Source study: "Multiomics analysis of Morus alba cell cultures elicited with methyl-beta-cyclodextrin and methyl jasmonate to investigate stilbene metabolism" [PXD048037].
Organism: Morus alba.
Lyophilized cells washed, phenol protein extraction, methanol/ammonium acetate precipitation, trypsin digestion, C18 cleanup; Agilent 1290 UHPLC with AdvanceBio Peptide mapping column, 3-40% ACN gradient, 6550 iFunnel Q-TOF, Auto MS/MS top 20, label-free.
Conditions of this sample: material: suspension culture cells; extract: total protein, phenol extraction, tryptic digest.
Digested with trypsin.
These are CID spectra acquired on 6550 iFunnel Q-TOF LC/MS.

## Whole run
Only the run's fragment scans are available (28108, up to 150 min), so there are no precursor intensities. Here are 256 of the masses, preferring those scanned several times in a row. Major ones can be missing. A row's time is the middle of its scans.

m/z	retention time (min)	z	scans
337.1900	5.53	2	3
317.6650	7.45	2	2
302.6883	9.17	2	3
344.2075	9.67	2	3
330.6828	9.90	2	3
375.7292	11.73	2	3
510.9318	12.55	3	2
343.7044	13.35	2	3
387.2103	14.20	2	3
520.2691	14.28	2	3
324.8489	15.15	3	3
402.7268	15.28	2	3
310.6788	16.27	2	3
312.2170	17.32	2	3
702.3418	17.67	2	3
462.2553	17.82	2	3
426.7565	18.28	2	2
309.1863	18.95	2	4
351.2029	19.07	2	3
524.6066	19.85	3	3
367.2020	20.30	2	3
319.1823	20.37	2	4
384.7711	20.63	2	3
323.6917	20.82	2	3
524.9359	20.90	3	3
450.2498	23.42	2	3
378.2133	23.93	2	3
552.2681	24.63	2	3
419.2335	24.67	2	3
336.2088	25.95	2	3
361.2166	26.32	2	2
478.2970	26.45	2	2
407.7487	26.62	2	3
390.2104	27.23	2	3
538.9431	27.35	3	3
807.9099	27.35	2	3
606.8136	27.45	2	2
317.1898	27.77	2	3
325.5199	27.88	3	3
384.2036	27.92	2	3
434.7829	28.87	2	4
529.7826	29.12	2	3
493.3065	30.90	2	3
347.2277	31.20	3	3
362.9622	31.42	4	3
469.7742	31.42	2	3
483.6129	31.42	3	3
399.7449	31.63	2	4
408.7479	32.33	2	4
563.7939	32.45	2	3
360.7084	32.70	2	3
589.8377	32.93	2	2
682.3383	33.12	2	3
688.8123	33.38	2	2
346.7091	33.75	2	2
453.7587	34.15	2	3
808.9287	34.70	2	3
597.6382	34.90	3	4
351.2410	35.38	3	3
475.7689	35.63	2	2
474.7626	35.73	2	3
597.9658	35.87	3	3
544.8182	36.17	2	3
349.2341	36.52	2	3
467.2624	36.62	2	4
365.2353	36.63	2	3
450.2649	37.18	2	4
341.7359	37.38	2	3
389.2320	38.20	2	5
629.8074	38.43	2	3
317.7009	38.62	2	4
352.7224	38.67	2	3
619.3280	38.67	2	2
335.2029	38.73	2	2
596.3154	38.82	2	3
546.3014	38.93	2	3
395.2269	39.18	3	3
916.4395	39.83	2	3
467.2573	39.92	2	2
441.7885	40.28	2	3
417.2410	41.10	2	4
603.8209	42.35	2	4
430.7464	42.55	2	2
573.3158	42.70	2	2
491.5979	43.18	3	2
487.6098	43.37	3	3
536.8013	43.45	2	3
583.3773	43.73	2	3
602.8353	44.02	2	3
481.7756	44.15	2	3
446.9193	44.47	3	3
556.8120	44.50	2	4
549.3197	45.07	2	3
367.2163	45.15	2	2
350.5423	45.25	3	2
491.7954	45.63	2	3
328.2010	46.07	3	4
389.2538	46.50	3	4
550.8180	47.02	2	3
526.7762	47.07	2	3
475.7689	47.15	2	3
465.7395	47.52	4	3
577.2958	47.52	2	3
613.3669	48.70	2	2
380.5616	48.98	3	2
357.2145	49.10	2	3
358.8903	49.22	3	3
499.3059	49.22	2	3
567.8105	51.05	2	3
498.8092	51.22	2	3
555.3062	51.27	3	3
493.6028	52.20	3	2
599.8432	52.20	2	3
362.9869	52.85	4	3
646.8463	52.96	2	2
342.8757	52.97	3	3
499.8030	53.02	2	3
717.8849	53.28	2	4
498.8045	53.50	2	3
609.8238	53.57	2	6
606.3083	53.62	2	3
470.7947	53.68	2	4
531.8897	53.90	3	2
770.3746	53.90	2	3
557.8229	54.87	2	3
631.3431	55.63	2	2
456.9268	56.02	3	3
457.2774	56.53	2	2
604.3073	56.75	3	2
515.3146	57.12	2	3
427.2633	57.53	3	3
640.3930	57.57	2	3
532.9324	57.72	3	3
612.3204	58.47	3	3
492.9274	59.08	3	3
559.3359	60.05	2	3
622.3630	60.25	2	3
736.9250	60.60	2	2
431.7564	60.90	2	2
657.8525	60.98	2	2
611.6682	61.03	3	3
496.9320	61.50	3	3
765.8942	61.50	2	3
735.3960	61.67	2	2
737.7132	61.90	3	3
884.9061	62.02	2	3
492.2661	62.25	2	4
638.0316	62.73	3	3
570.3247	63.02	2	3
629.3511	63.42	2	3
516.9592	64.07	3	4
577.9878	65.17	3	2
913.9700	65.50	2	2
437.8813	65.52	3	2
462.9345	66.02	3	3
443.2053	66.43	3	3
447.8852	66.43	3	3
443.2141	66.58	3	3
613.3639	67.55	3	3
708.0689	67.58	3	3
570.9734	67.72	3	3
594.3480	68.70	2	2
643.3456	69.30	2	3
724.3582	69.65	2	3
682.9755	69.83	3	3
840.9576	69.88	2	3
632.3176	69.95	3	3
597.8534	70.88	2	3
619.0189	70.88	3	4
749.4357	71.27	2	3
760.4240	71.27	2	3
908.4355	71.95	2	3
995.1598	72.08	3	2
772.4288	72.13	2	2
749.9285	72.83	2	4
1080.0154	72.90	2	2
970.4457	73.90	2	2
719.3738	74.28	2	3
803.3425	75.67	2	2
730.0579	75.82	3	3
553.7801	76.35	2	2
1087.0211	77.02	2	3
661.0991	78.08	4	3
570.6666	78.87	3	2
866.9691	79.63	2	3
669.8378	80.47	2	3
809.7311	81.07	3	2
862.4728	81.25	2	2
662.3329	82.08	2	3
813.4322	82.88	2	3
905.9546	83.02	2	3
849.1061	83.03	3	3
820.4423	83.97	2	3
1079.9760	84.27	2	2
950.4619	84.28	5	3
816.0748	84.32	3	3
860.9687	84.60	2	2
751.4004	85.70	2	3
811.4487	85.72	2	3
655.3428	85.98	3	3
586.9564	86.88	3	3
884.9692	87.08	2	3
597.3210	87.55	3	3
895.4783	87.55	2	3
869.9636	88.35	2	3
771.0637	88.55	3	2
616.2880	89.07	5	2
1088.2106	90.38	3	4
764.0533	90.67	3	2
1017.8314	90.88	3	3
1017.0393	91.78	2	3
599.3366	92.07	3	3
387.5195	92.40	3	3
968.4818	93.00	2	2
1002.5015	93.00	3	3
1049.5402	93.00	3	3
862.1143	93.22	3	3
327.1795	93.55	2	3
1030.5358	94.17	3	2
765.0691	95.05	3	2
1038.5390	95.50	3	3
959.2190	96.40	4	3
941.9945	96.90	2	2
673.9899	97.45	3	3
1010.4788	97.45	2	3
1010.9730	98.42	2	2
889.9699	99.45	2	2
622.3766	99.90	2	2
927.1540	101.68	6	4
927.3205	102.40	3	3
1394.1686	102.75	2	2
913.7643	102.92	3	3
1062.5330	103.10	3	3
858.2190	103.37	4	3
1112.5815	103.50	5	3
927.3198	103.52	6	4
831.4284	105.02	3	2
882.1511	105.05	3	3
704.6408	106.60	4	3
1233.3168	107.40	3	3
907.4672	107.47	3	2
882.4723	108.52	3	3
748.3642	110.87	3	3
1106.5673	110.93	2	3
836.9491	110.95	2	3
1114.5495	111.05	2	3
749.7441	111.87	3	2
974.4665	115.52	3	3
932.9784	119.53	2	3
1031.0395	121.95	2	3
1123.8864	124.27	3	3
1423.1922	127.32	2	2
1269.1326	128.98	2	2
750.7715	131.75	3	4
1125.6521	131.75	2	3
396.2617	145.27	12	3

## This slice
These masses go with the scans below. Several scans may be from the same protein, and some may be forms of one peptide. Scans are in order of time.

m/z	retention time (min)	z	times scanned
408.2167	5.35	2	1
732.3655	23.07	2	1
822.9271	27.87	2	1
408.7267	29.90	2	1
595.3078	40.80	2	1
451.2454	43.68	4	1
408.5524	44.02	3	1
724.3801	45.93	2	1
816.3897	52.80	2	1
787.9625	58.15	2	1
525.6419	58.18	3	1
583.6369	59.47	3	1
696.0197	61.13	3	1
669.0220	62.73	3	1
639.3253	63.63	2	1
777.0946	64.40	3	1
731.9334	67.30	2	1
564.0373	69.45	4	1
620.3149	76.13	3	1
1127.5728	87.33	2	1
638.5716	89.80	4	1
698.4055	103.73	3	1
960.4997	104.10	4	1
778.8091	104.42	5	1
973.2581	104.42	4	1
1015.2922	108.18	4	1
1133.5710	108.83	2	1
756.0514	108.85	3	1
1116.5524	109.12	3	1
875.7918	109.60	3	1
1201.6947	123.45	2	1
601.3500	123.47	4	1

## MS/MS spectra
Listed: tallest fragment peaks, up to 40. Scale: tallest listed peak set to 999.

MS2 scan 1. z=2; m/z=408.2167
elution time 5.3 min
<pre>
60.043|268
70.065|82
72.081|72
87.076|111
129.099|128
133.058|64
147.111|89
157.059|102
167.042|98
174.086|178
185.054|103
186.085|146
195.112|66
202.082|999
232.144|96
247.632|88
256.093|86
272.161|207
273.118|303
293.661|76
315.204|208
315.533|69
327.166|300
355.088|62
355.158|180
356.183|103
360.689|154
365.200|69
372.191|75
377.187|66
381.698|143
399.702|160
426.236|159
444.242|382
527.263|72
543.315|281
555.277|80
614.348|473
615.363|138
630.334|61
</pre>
Hits: {"SNAVEPAK": 0.99}
Ions assigned: 70.07 [immonium P], 72.08 [immonium V], 147.11 [y1], 174.09 [a2], 185.05 [b2-NH3], 186.09 [int NA], 202.08 [b2], 256.09 [b3-NH3], 272.16 [y5 2+], 273.12 [b3], 315.20 [y3], 355.16 [b4-NH3], 356.18 [y7-NH3 2+], 372.19 [b4], 399.70 [precursor-NH3 2+], 426.24 [y4-H2O], 444.24 [y4], 543.32 [y5], 614.35 [y6]

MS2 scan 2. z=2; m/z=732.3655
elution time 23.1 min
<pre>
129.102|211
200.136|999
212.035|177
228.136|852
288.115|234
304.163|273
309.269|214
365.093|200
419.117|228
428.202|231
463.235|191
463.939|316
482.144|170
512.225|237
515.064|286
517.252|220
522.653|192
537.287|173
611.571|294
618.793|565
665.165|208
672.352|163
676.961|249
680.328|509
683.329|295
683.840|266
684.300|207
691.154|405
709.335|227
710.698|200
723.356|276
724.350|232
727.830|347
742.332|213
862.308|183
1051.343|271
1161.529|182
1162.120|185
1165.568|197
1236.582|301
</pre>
Hits: {"NLAESTTEDDLKK": 0.60}
Ions assigned: 129.10 [y1-H2O], 200.14 [a2], 228.14 [b2], 618.79 [y11 2+], 723.36 [precursor-H2O 2+], 1165.57 [y10], 1236.58 [y11]

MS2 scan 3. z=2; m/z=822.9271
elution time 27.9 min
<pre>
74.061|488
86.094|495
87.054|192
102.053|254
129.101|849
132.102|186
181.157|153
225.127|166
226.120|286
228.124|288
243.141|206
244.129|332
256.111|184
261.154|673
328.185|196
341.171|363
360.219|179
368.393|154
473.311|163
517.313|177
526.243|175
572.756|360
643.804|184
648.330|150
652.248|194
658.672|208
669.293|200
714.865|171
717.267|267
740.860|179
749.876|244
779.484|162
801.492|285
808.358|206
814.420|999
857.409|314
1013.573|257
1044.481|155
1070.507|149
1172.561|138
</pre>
Hits: {"ESTLSNPDKAEIVNK": 0.90}
Ions assigned: 74.06 [immonium T], 86.09 [immonium L/I], 129.10 [y1-H2O], 244.13 [y2-NH3], 261.15 [y2], 360.22 [y3], 473.31 [y4], 740.86 [b14-H2O 2+], 749.88 [b14 2+], 801.49 [y7], 814.42 [precursor-NH3 2+], 1013.57 [y9], 1172.56 [b11]

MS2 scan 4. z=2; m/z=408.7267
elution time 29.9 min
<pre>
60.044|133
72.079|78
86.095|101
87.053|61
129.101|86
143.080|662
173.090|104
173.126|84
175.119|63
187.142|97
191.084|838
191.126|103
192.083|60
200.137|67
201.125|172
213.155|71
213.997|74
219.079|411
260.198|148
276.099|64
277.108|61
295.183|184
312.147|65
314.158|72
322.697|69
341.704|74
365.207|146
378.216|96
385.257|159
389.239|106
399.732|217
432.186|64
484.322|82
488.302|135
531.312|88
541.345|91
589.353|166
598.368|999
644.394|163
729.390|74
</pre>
Hits: {"SMGGVPIR": 0.99}
Ions assigned: 60.04 [a1], 72.08 [immonium V], 86.10 [immonium L/I], 175.12 [y1], 191.08 [a2], 219.08 [b2], 276.10 [b3], 365.21 [y7 2+], 385.26 [y3], 432.19 [b5], 484.32 [y4], 541.35 [y5], 598.37 [y6]

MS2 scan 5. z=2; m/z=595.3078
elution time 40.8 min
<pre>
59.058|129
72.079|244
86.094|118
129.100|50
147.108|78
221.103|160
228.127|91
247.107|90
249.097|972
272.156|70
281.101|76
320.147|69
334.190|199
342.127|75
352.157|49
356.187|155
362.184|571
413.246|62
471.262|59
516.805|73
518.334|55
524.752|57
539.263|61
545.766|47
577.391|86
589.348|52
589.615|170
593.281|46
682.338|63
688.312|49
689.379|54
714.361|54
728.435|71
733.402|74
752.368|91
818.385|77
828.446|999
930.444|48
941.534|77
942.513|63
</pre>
Hits: {"(pyro)-QHIPEDQVLK": 0.55}
Ions assigned: 72.08 [immonium V], 86.09 [immonium L/I], 221.10 [a2], 249.10 [b2], 334.19 [a3], 352.16 [b6 2+], 362.18 [b3], 471.26 [y8 2+], 682.34 [int PEDQVL], 714.36 [y6-NH3], 828.45 [y7], 930.44 [b8], 941.53 [y8]

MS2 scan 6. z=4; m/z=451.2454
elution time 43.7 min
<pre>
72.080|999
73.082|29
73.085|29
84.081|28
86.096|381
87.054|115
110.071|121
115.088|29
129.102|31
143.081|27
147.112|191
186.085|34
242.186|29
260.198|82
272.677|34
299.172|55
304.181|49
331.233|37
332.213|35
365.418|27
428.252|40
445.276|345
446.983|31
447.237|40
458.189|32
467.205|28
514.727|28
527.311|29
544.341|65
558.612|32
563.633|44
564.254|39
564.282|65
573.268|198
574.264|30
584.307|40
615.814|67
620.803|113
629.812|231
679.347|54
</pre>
Hits: {"LVHGDLNDHGSLVNAIK": 0.99}
Ions assigned: 72.08 [immonium V], 73.08 [immonium V 13C], 73.09 [immonium V 13C], 84.08 [immonium K-NH3], 86.10 [immonium L/I], 87.05 [immonium N], 110.07 [immonium H], 129.10 [y1-H2O], 147.11 [y1], 242.19 [y2-H2O], 260.20 [y2], 272.68 [y5 2+], 299.17 [int NAI], 331.23 [y3], 332.21 [b3-H2O], 428.25 [y4-NH3], 445.28 [y4], 446.98 [precursor-NH3 4+], 447.24 [precursor-NH3 4+ 13C], 458.19 [int DLND], 527.31 [y5-NH3], 544.34 [y5], 563.63 [y16 3+], 564.25 [b11-H2O 2+], 573.27 [b11 2+], 584.31 [y11 2+], 620.80 [b12-H2O 2+], 629.81 [b12 2+], 679.35 [b13 2+]

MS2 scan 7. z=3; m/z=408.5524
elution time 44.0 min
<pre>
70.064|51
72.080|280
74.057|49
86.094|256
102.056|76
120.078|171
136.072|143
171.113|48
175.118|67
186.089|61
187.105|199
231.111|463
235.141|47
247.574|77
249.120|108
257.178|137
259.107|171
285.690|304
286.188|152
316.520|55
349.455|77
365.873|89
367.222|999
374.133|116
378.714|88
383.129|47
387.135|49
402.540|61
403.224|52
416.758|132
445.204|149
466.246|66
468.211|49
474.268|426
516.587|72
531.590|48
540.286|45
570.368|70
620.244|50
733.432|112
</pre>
Hits: {"EFDVYGPIKR": 0.99}
Ions assigned: 70.06 [immonium P], 72.08 [immonium V], 86.09 [immonium L/I], 102.06 [a1], 120.08 [immonium F], 175.12 [y1], 249.12 [a2], 257.18 [y4 2+], 259.11 [b2-H2O], 285.69 [y5 2+], 286.19 [y2-NH3], 367.22 [y6 2+], 374.13 [b3-H2O], 416.76 [y7 2+], 474.27 [y8 2+], 570.37 [y5], 733.43 [y6]

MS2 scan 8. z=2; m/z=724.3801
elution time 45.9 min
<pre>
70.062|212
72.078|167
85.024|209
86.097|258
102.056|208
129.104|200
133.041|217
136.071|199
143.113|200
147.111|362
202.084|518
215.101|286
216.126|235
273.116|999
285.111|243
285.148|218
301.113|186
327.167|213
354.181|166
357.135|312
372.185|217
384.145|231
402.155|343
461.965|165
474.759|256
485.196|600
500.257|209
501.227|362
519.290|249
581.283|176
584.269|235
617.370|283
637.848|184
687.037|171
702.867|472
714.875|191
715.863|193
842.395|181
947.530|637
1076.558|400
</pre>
Hits: {"SNAVEPAK(carb)SVFGAK": 0.35}
Ions assigned: 70.06 [immonium P], 72.08 [immonium V], 147.11 [y1], 202.08 [b2], 273.12 [b3], 354.18 [b4-H2O], 372.19 [b4], 501.23 [b5], 715.86 [precursor-NH3 2+], 947.53 [y9], 1076.56 [y10]

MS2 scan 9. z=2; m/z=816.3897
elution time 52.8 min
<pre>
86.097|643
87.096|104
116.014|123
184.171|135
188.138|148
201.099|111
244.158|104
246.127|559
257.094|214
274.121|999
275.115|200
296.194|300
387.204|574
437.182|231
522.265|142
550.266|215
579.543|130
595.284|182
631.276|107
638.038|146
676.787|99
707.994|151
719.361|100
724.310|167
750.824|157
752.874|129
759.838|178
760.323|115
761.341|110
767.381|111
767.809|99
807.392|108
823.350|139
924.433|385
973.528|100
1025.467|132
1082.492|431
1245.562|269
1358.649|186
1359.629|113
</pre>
Hits: {"IC(cam)LYGTTVETTDMK": 0.99}
Ions assigned: 86.10 [immonium L/I], 246.13 [a2], 274.12 [b2], 387.20 [b3], 437.18 [int C(cam)LY], 550.27 [b4], 595.28 [y5], 724.31 [y6], 750.82 [y13-H2O 2+], 759.84 [y13 2+], 807.39 [precursor-H2O 2+], 924.43 [y8], 1025.47 [y9], 1082.49 [y10], 1245.56 [y11], 1358.65 [y12]

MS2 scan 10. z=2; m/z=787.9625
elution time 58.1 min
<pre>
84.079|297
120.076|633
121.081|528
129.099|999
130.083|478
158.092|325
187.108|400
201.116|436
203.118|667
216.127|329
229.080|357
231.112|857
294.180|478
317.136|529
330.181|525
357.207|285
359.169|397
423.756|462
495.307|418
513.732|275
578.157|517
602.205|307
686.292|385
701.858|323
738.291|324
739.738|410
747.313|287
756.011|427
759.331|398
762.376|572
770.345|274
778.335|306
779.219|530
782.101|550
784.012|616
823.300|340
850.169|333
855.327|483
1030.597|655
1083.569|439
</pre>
Hits: {"MVVSKPLYVALAQR": 0.60}
Ions assigned: 158.09 [y1-NH3], 203.12 [a2], 231.11 [b2], 330.18 [b3], 1030.60 [y9]

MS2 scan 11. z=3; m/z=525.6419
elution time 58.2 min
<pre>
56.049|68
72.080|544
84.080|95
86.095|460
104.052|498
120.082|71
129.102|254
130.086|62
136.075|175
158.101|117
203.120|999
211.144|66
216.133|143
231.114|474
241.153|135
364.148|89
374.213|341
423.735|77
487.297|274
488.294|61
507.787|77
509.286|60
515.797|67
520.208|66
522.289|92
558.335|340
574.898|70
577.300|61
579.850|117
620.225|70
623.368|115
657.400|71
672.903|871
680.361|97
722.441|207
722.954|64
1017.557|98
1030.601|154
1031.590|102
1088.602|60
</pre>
Hits: {"MVVSKPLYVALAQR": 0.99}
Ions assigned: 72.08 [immonium V], 84.08 [immonium K-NH3], 86.10 [immonium L/I], 104.05 [immonium M], 136.08 [immonium Y], 203.12 [a2], 211.14 [int PL], 216.13 [int SK], 231.11 [b2], 374.21 [y3], 487.30 [y4], 509.29 [b9 2+], 515.80 [y9 2+], 558.34 [y5], 579.85 [y10 2+], 623.37 [y11 2+], 657.40 [y6], 672.90 [y12 2+], 722.44 [y13 2+], 1030.60 [y9], 1088.60 [b10]

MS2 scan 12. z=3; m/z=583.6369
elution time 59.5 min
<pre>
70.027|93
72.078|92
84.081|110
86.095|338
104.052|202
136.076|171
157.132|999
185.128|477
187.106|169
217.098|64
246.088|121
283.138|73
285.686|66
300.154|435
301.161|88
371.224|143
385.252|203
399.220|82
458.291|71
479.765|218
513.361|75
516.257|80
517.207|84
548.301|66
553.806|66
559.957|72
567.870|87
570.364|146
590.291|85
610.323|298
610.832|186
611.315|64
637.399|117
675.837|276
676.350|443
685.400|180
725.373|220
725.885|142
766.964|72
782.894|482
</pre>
Hits: {"ALDVM(ox)NFASVN(deam)GKPIR": 0.75}
Ions assigned: 72.08 [immonium V], 84.08 [immonium K-NH3], 86.10 [immonium L/I], 104.05 [immonium M], 157.13 [a2], 185.13 [b2], 187.11 [int SV], 285.69 [y5 2+], 300.15 [b3], 371.22 [a4], 385.25 [y3], 399.22 [b4], 559.96 [y15 3+], 570.36 [y5], 675.84 [y12 2+], 685.40 [y6], 725.37 [y13 2+], 782.89 [y14 2+]

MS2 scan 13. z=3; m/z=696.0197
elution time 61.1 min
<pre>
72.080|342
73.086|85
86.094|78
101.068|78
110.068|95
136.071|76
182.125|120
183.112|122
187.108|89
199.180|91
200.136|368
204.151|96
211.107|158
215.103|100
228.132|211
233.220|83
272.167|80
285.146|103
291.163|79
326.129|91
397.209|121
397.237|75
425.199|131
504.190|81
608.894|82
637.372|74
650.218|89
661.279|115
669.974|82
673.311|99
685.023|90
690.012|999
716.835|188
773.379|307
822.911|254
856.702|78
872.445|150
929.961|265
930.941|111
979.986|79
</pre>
Hits: {"QVDVVISTVGAQQFTDQTK + a sodium ion in place of a proton (+21.982 Da) (site open)": 0.40}
Ions assigned: 72.08 [immonium V], 86.09 [immonium L/I], 187.11 [int VD-CO], 200.14 [a2], 211.11 [b2-NH3], 215.10 [int VD], 228.13 [b2], 326.13 [b3-NH3], 425.20 [b4-NH3], 673.31 [y12 2+], 690.01 [precursor-H2O 3+], 716.84 [y13 2+], 773.38 [y14 2+], 822.91 [y15 2+], 872.45 [y16 2+], 929.96 [y17 2+]

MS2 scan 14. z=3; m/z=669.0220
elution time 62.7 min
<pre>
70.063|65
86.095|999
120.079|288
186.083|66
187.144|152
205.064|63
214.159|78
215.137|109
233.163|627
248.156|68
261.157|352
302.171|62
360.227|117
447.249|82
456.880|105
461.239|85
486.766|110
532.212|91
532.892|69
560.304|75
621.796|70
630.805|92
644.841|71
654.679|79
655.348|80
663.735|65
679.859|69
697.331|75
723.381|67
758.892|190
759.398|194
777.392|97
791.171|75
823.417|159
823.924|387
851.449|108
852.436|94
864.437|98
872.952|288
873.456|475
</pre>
Hits: {"FIVEASAK(carb)SGHETFALVR": 0.35}
Ions assigned: 86.10 [immonium L/I], 120.08 [immonium F], 233.16 [a2], 261.16 [b2], 360.23 [b3], 486.77 [y8 2+], 560.30 [b5], 679.86 [y12 2+], 723.38 [y13 2+], 758.89 [y14 2+], 759.40 [y14 2+ 13C], 823.42 [y15 2+], 864.44 [y16-NH3 2+], 872.95 [y16 2+], 873.46 [y16 2+ 13C]

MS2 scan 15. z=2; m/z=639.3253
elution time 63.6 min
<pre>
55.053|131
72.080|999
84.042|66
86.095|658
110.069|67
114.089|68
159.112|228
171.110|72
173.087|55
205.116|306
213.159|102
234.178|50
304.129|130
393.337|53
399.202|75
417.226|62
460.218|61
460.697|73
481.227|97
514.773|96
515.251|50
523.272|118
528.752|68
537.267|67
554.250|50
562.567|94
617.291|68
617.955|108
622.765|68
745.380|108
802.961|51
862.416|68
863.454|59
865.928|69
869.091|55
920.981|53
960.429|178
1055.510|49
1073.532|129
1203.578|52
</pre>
Hits: {"MATLSLNDNIVS": 0.55}
Ions assigned: 72.08 [immonium V], 86.10 [immonium L/I], 205.12 [y2], 213.16 [int IV], 304.13 [b3], 399.20 [b4-H2O], 960.43 [b9], 1055.51 [b10-H2O], 1073.53 [b10]

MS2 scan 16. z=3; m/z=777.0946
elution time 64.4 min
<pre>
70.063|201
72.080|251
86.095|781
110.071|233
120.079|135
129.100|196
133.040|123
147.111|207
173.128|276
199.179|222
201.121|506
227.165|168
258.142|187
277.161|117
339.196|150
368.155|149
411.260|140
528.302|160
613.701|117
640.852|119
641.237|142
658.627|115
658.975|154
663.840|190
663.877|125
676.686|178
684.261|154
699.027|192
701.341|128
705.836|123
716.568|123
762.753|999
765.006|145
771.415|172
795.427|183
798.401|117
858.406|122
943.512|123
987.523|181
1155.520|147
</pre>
Hits: unassigned

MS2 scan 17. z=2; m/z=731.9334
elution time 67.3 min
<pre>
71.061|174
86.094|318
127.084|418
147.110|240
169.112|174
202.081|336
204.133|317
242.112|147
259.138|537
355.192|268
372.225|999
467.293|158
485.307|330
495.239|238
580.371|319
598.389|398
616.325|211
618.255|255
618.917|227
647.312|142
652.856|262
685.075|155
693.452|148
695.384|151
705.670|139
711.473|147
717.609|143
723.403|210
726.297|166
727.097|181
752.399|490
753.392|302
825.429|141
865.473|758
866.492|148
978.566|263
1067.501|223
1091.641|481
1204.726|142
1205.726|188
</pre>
Hits: {"SK(carb)ILIIGGTGYIGK": 0.70, "(carb)-SKILIIGGTGYIGK": 0.15}
Ions assigned for the first candidate: 86.09 [immonium L/I], 147.11 [y1], 204.13 [y2], 242.11 [b2-NH3], 259.14 [b2], 355.19 [b3-NH3], 372.23 [b3], 467.29 [b4-H2O], 485.31 [b4], 580.37 [b5-H2O], 598.39 [b5], 693.45 [b6-H2O], 711.47 [b6], 752.40 [y8], 865.47 [y9], 978.57 [y10], 1091.64 [y11], 1204.73 [y12], 1205.73 [y12 13C]

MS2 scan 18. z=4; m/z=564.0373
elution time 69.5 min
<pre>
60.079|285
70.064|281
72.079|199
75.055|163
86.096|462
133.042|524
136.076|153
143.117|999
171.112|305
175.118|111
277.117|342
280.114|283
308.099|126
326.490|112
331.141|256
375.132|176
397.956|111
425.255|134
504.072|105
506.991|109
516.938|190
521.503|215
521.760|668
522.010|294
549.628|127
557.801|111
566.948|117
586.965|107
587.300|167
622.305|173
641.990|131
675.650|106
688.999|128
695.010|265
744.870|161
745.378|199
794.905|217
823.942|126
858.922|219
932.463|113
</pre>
Hits: no confident match

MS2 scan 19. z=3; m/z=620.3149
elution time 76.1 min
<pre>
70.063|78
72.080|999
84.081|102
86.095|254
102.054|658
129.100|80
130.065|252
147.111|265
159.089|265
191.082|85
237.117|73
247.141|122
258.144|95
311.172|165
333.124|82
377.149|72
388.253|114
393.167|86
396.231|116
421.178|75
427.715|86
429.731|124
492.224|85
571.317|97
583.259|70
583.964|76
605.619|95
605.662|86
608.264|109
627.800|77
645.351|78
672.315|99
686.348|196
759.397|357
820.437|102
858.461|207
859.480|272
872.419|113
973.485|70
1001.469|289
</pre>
Hits: {"NPVFLDWEVNEQLQK": 0.99}
Ions assigned: 70.06 [immonium P], 72.08 [immonium V], 84.08 [immonium K-NH3], 86.10 [immonium L/I], 102.05 [immonium E], 129.10 [y1-H2O], 147.11 [y1], 159.09 [immonium W], 247.14 [int VF], 258.14 [y2-NH3], 311.17 [b3], 388.25 [y3], 429.73 [y7 2+], 571.32 [b5], 645.35 [y5], 686.35 [b6], 759.40 [y6], 858.46 [y7], 872.42 [b7], 1001.47 [b8]

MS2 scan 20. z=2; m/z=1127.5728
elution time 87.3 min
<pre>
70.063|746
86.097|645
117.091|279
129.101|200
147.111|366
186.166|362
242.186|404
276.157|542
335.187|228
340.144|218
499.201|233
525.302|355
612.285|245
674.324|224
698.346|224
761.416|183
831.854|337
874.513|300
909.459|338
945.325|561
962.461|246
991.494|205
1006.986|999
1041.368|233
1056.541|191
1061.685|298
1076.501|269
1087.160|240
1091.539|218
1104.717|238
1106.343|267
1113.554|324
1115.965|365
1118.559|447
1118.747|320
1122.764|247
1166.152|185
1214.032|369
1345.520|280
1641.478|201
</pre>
Hits: {"IKPADNTYSFNELVSLWEK": 0.80}
Ions assigned: 70.06 [immonium P], 86.10 [immonium L/I], 129.10 [y1-H2O], 147.11 [y1], 242.19 [b2], 276.16 [y2], 525.30 [b5], 761.42 [y6], 874.51 [y7], 1006.99 [y17 2+], 1118.56 [precursor-H2O 2+]

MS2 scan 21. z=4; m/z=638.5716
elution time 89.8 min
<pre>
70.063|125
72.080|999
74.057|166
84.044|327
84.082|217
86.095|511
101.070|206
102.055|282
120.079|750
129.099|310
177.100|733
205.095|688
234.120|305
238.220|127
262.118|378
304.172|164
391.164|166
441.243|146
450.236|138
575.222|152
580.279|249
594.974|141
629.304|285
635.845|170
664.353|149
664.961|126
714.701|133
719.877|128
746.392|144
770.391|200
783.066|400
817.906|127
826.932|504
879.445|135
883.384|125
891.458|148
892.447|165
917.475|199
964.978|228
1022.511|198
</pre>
Hits: {"GFGFVNFELTDDAAHAVEALNGKK isolated at M+1": 0.80, "GFGFVN(deam)FELTDDAAHAVEALNGKK": 0.10}
Ions assigned for the first candidate: 72.08 [immonium V], 84.04 [immonium E-H2O], 84.08 [immonium K-NH3], 86.10 [immonium L/I], 102.06 [immonium E], 120.08 [immonium F], 177.10 [a2], 205.10 [b2], 234.12 [a3], 262.12 [b3], 714.70 [y20 3+], 719.88 [y14 2+], 770.39 [y15 2+], 826.93 [y16 2+], 891.46 [y17 2+], 964.98 [y18 2+]

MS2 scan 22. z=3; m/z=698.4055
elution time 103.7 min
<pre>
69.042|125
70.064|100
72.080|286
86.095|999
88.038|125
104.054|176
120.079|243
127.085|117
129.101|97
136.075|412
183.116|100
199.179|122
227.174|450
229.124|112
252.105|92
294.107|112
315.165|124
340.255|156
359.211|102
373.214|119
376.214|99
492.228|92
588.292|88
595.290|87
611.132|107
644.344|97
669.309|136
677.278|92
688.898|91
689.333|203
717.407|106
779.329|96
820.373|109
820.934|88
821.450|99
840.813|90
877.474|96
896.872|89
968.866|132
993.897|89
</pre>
Hits: unidentified

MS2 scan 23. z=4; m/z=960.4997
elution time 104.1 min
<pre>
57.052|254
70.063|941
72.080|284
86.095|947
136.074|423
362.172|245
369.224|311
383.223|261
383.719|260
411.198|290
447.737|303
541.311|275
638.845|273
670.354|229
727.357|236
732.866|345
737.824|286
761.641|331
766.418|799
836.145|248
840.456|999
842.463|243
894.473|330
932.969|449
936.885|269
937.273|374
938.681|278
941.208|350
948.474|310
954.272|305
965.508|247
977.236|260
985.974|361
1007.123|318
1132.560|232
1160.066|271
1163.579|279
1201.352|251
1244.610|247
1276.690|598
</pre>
Hits: {"RAIEAEGIPYTYVSSNLFAGYFLPTLAQPGATAPPR": 0.90}
Ions assigned: 70.06 [immonium P], 72.08 [immonium V], 86.10 [immonium L/I], 136.07 [immonium Y], 362.17 [int PYT], 369.22 [y3], 383.72 [y8 2+], 447.74 [y9 2+], 541.31 [b5], 638.85 [y13 2+], 670.35 [b6], 766.42 [y8], 840.46 [b8], 894.47 [y9], 932.97 [b17 2+], 948.47 [y10-NH3], 965.51 [y10], 1276.69 [y13]

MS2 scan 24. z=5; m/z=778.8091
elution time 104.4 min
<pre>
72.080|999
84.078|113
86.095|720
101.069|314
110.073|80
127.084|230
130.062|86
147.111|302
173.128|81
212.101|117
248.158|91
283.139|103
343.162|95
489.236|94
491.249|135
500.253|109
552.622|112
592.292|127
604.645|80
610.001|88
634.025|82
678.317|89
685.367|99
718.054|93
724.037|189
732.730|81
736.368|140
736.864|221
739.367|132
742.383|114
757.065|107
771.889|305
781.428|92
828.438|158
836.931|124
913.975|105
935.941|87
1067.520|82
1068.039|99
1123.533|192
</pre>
Hits: {"LVHGDLNDHGSLVNAIK(carb)QVDVVISTVGAQQFTDQTK": 0.40}
Ions assigned: 72.08 [immonium V], 86.10 [immonium L/I], 110.07 [immonium H], 147.11 [y1], 248.16 [y2], 343.16 [int DLN], 489.24 [y8-H2O 2+], 491.25 [y4], 552.62 [b16 3+], 592.29 [y5], 685.37 [b19 3+], 736.37 [b14 2+], 736.86 [b14 2+ 13C], 739.37 [y6], 771.89 [b15 2+], 828.44 [b16 2+], 913.98 [b17 2+], 1123.53 [y10]

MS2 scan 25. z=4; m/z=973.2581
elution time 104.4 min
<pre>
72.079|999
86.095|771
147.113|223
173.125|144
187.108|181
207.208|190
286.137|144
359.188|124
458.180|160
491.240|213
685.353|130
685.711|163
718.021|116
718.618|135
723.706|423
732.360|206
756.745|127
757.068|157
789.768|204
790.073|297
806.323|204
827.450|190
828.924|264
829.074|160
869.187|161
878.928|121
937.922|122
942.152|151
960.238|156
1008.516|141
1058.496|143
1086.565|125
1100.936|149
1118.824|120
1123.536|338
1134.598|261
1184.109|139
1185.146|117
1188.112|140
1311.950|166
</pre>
Hits: unidentified

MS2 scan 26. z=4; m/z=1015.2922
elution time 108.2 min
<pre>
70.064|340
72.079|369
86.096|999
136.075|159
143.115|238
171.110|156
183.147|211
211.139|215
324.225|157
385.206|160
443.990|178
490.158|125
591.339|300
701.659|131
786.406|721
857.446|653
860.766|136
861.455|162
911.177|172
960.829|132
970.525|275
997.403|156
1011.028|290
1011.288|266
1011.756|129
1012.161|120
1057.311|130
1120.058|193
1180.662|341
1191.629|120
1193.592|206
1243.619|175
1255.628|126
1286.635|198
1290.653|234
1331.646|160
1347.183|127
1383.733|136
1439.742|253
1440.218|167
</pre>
Hits: {"AEISEASKNPEALVLEAIHSAGYAGALANPLLAPESAINR": 0.60}
Ions assigned: 70.06 [immonium P], 72.08 [immonium V], 86.10 [immonium L/I], 136.08 [immonium Y], 324.23 [int PLL], 786.41 [y7], 857.45 [y8], 860.77 [b26 3+], 970.53 [y9], 1011.03 [precursor-NH3 4+], 1180.66 [y11], 1290.65 [b26 2+], 1347.18 [b27 2+], 1439.74 [b14]

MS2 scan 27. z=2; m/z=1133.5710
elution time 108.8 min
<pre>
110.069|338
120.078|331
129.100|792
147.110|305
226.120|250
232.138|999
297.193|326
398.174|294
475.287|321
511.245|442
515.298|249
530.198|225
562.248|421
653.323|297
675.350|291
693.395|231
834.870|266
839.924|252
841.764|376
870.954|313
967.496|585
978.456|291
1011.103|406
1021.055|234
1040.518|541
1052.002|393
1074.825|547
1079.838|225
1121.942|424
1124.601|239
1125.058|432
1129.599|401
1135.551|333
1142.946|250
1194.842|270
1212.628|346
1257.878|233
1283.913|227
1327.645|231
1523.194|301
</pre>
Hits: {"(ac)-SGGPGLESLVDHTISVITNDGR": 0.90}
Ions assigned: 110.07 [immonium H], 232.14 [y2], 398.17 [b5], 511.25 [b6], 562.25 [y5], 675.35 [y6], 1040.52 [y20 2+], 1125.06 [precursor-NH3 2+], 1212.63 [y11], 1327.65 [y12]

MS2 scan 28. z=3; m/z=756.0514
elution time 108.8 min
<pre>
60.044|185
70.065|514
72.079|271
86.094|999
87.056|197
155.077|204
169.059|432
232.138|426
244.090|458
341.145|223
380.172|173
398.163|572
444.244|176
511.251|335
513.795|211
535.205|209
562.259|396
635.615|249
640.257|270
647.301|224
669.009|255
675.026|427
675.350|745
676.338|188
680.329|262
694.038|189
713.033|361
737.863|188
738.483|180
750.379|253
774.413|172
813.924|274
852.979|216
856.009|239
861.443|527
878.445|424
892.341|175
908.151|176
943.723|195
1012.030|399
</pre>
Same neutral mass as scan 27, in a different charge state and at about the same time. Shared peaks include that scan's b5, b6, y2, y5 and y6.
Hits: {"(ac)-SGGPGLESLVDHTISVITNDGR": 0.90}
Ions assigned: 60.04 [immonium S], 70.07 [immonium P], 72.08 [immonium V], 86.09 [immonium L/I], 87.06 [immonium N], 169.06 [b2-H2O], 232.14 [y2], 244.09 [b3], 341.15 [b4], 398.16 [b5], 511.25 [b6], 562.26 [y5], 675.35 [y6], 713.03 [y21 3+], 737.86 [b15-H2O 2+], 750.38 [precursor-NH3 3+], 774.41 [y7], 813.92 [y15 2+], 861.44 [y8], 878.45 [y16 2+], 1012.03 [y19 2+]

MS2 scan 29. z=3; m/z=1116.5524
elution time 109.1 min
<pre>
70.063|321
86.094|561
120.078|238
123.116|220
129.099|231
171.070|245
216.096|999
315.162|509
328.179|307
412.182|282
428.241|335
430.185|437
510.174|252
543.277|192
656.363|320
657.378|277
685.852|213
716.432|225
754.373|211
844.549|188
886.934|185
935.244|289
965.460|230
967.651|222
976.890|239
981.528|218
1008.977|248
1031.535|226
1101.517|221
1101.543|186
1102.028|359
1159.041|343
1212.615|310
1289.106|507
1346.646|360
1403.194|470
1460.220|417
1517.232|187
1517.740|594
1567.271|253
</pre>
Hits: {"SQVDLLDFIDWSGVEC(cam)LNQSTSHSLANALK": 0.90}
Ions assigned: 86.09 [immonium L/I], 120.08 [immonium F], 216.10 [b2], 315.16 [b3], 412.18 [b4-H2O], 430.19 [b4], 543.28 [b5], 656.36 [b6], 685.85 [y13 2+], 716.43 [y7], 754.37 [b7-NH3], 886.93 [y16 2+], 1031.54 [b9], 1101.54 [y20 2+], 1159.04 [y21 2+], 1289.11 [y23 2+], 1346.65 [y24 2+], 1403.19 [y25 2+], 1517.23 [y27 2+], 1517.74 [y27 2+ 13C]

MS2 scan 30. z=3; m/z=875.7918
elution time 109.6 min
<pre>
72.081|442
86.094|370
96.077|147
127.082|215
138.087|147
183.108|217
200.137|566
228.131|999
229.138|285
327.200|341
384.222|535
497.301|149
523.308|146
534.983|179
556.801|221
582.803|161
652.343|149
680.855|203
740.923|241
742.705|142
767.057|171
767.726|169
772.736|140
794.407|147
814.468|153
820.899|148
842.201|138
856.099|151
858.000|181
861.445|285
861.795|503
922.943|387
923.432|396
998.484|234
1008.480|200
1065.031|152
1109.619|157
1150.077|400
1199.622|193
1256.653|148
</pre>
Hits: {"NIVGILK(carb)GFDQATNIILDESHER": 0.40}
Ions assigned: 72.08 [immonium V], 86.09 [immonium L/I], 200.14 [a2], 228.13 [b2], 327.20 [b3], 384.22 [b4], 497.30 [b5], 767.06 [y20 3+], 820.90 [y14 2+], 922.94 [y16 2+], 998.48 [y8], 1008.48 [y17 2+], 1065.03 [y18 2+], 1150.08 [y20 2+], 1199.62 [y21 2+]

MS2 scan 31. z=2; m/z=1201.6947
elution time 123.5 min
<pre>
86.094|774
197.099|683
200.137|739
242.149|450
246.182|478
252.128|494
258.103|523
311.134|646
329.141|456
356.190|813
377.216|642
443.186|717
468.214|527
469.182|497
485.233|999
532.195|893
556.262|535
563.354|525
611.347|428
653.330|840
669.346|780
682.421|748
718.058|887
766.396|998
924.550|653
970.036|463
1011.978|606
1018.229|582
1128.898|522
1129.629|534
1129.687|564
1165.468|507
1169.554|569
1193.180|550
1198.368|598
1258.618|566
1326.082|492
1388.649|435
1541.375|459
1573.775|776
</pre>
Hits: {"NIQEAPLPLNVILSISHAVFVK": 0.90}
Ions assigned: 86.09 [immonium L/I], 200.14 [a2], 246.18 [y2], 356.19 [b3], 468.21 [b4-NH3], 485.23 [b4], 556.26 [b5], 563.35 [y5], 653.33 [b6], 766.40 [b7], 1193.18 [precursor-NH3 2+]

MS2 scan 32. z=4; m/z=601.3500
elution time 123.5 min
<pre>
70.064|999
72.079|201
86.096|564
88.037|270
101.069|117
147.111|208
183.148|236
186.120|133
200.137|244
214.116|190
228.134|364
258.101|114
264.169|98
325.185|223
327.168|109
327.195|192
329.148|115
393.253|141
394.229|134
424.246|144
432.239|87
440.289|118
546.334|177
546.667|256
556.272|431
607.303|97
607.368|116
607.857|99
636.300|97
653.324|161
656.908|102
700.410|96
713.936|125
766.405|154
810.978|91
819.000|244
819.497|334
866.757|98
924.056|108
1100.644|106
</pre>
Same neutral mass as scan 31, in a different charge state and at about the same time. The peaks in common include scan 31's b5, b6 and b7.
Hits: {"NIQEAPLPLNVILSISHAVFVK": 0.99}
Ions assigned: 70.06 [immonium P], 72.08 [immonium V], 86.10 [immonium L/I], 101.07 [immonium Q], 147.11 [y1], 200.14 [a2], 214.12 [int NV], 228.13 [b2], 325.19 [int PLN], 329.15 [int QEA], 393.25 [y3], 394.23 [y7 2+], 440.29 [int LNVI], 546.33 [y15 3+], 546.67 [y15 3+ 13C], 556.27 [b5], 607.37 [y11 2+], 636.30 [b6-NH3], 653.32 [b6], 656.91 [y12 2+], 700.41 [y6], 713.94 [y13 2+], 766.41 [b7], 819.00 [y15 2+], 819.50 [y15 2+ 13C], 924.06 [y17 2+], 1100.64 [y10]

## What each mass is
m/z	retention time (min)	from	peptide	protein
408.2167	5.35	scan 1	SNAVEPAK	NmrA-like domain-containing protein (W9QRT5)
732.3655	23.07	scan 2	NLAESTTEDDLKK (uncertain)	Polyadenylate-binding protein (W9QTQ3), if the peptide is right
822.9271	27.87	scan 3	ESTLSNPDKAEIVNK	NmrA-like domain-containing protein (W9QRT5)
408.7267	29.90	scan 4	SMGGVPIR	Polyadenylate-binding protein (W9QTQ3)
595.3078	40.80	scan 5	(pyro)-QHIPEDQVLK (uncertain)	NmrA-like domain-containing protein (W9QRT5), if the peptide is right
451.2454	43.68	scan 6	LVHGDLNDHGSLVNAIK	NmrA-like domain-containing protein (W9QRT5)
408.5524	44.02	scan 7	EFDVYGPIKR	U1 small nuclear ribonucleoprotein 70 kDa (W9SDG3)
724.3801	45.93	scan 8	SNAVEPAK(carb)SVFGAK (only a guess)	NmrA-like domain-containing protein (W9QRT5), if the peptide is right
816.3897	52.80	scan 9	IC(cam)LYGTTVETTDMK	PITH domain-containing protein (W9S6X8)
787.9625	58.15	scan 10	MVVSKPLYVALAQR (uncertain)	Polyadenylate-binding protein (W9QTQ3), if the peptide is right
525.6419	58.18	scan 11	MVVSKPLYVALAQR	Polyadenylate-binding protein (W9QTQ3)
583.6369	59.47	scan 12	ALDVM(ox)NFASVN(deam)GKPIR (uncertain)	Polyadenylate-binding protein (W9QTQ3), if the peptide is right
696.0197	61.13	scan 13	QVDVVISTVGAQQFTDQTK with a sodium ion in place of a proton (+21.982 Da); the site is not settled (only a guess)	NmrA-like domain-containing protein (W9QRT5), if the peptide is right
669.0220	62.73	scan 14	FIVEASAK(carb)SGHETFALVR (only a guess)	NmrA-like domain-containing protein (W9QRT5), if the peptide is right
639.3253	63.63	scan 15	MATLSLNDNIVS (uncertain)	Polyadenylate-binding protein (W9QTQ3), if the peptide is right
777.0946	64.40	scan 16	unassigned	-
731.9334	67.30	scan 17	SK(carb)ILIIGGTGYIGK (site uncertain)	NmrA-like domain-containing protein (W9QRT5)
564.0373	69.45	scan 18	unassigned	-
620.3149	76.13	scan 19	NPVFLDWEVNEQLQK	a-MPP
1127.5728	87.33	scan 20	IKPADNTYSFNELVSLWEK (uncertain)	NmrA-like domain-containing protein (W9QRT5), if the peptide is right
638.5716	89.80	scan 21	GFGFVNFELTDDAAHAVEALNGKK isolated at M+1 (uncertain)	Polyadenylate-binding protein (W9QTQ3)
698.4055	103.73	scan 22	unassigned	-
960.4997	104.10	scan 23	RAIEAEGIPYTYVSSNLFAGYFLPTLAQPGATAPPR	NmrA-like domain-containing protein (W9QRT5)
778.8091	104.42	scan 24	LVHGDLNDHGSLVNAIK(carb)QVDVVISTVGAQQFTDQTK (only a guess)	NmrA-like domain-containing protein (W9QRT5), if the peptide is right
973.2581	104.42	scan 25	unassigned	-
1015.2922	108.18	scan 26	AEISEASKNPEALVLEAIHSAGYAGALANPLLAPESAINR (uncertain)	a-MPP, if the peptide is right
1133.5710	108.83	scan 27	(ac)-SGGPGLESLVDHTISVITNDGR	LSM8
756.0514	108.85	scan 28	(ac)-SGGPGLESLVDHTISVITNDGR	LSM8
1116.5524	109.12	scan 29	SQVDLLDFIDWSGVEC(cam)LNQSTSHSLANALK	PITH domain-containing protein (W9S6X8)
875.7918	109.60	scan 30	NIVGILK(carb)GFDQATNIILDESHER (only a guess)	LSM8, if the peptide is right
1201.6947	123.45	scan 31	NIQEAPLPLNVILSISHAVFVK	NmrA-like domain-containing protein (W9QRT5)
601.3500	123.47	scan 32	NIQEAPLPLNVILSISHAVFVK	NmrA-like domain-containing protein (W9QRT5)

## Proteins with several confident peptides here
- Scans 1, 3, 6, 17, 23, 31 and 32: 6 peptides of NmrA-like domain-containing protein (L484_018564, W9QRT5, Morus notabilis). These scans cover residues 107-120, 139-153, 161-177, 222-229, 240-275 and 353-374 of its 410 residues. Scans 5, 8, 13, 14, 20 and 24 may belong here too.
- Scans 4, 11 and 21: 3 peptides of Polyadenylate-binding protein (L484_007218, W9QTQ3, Morus notabilis). These scans cover residues 249-272, 375-388 and 531-538 of its 647 residues. Scans 2, 10, 12 and 15 may belong here too.
- Scans 9 and 29: 2 peptides of PITH domain-containing protein (L484_024592, W9S6X8, Morus notabilis). These scans cover residues 12-41 and 155-168 of its 177 residues.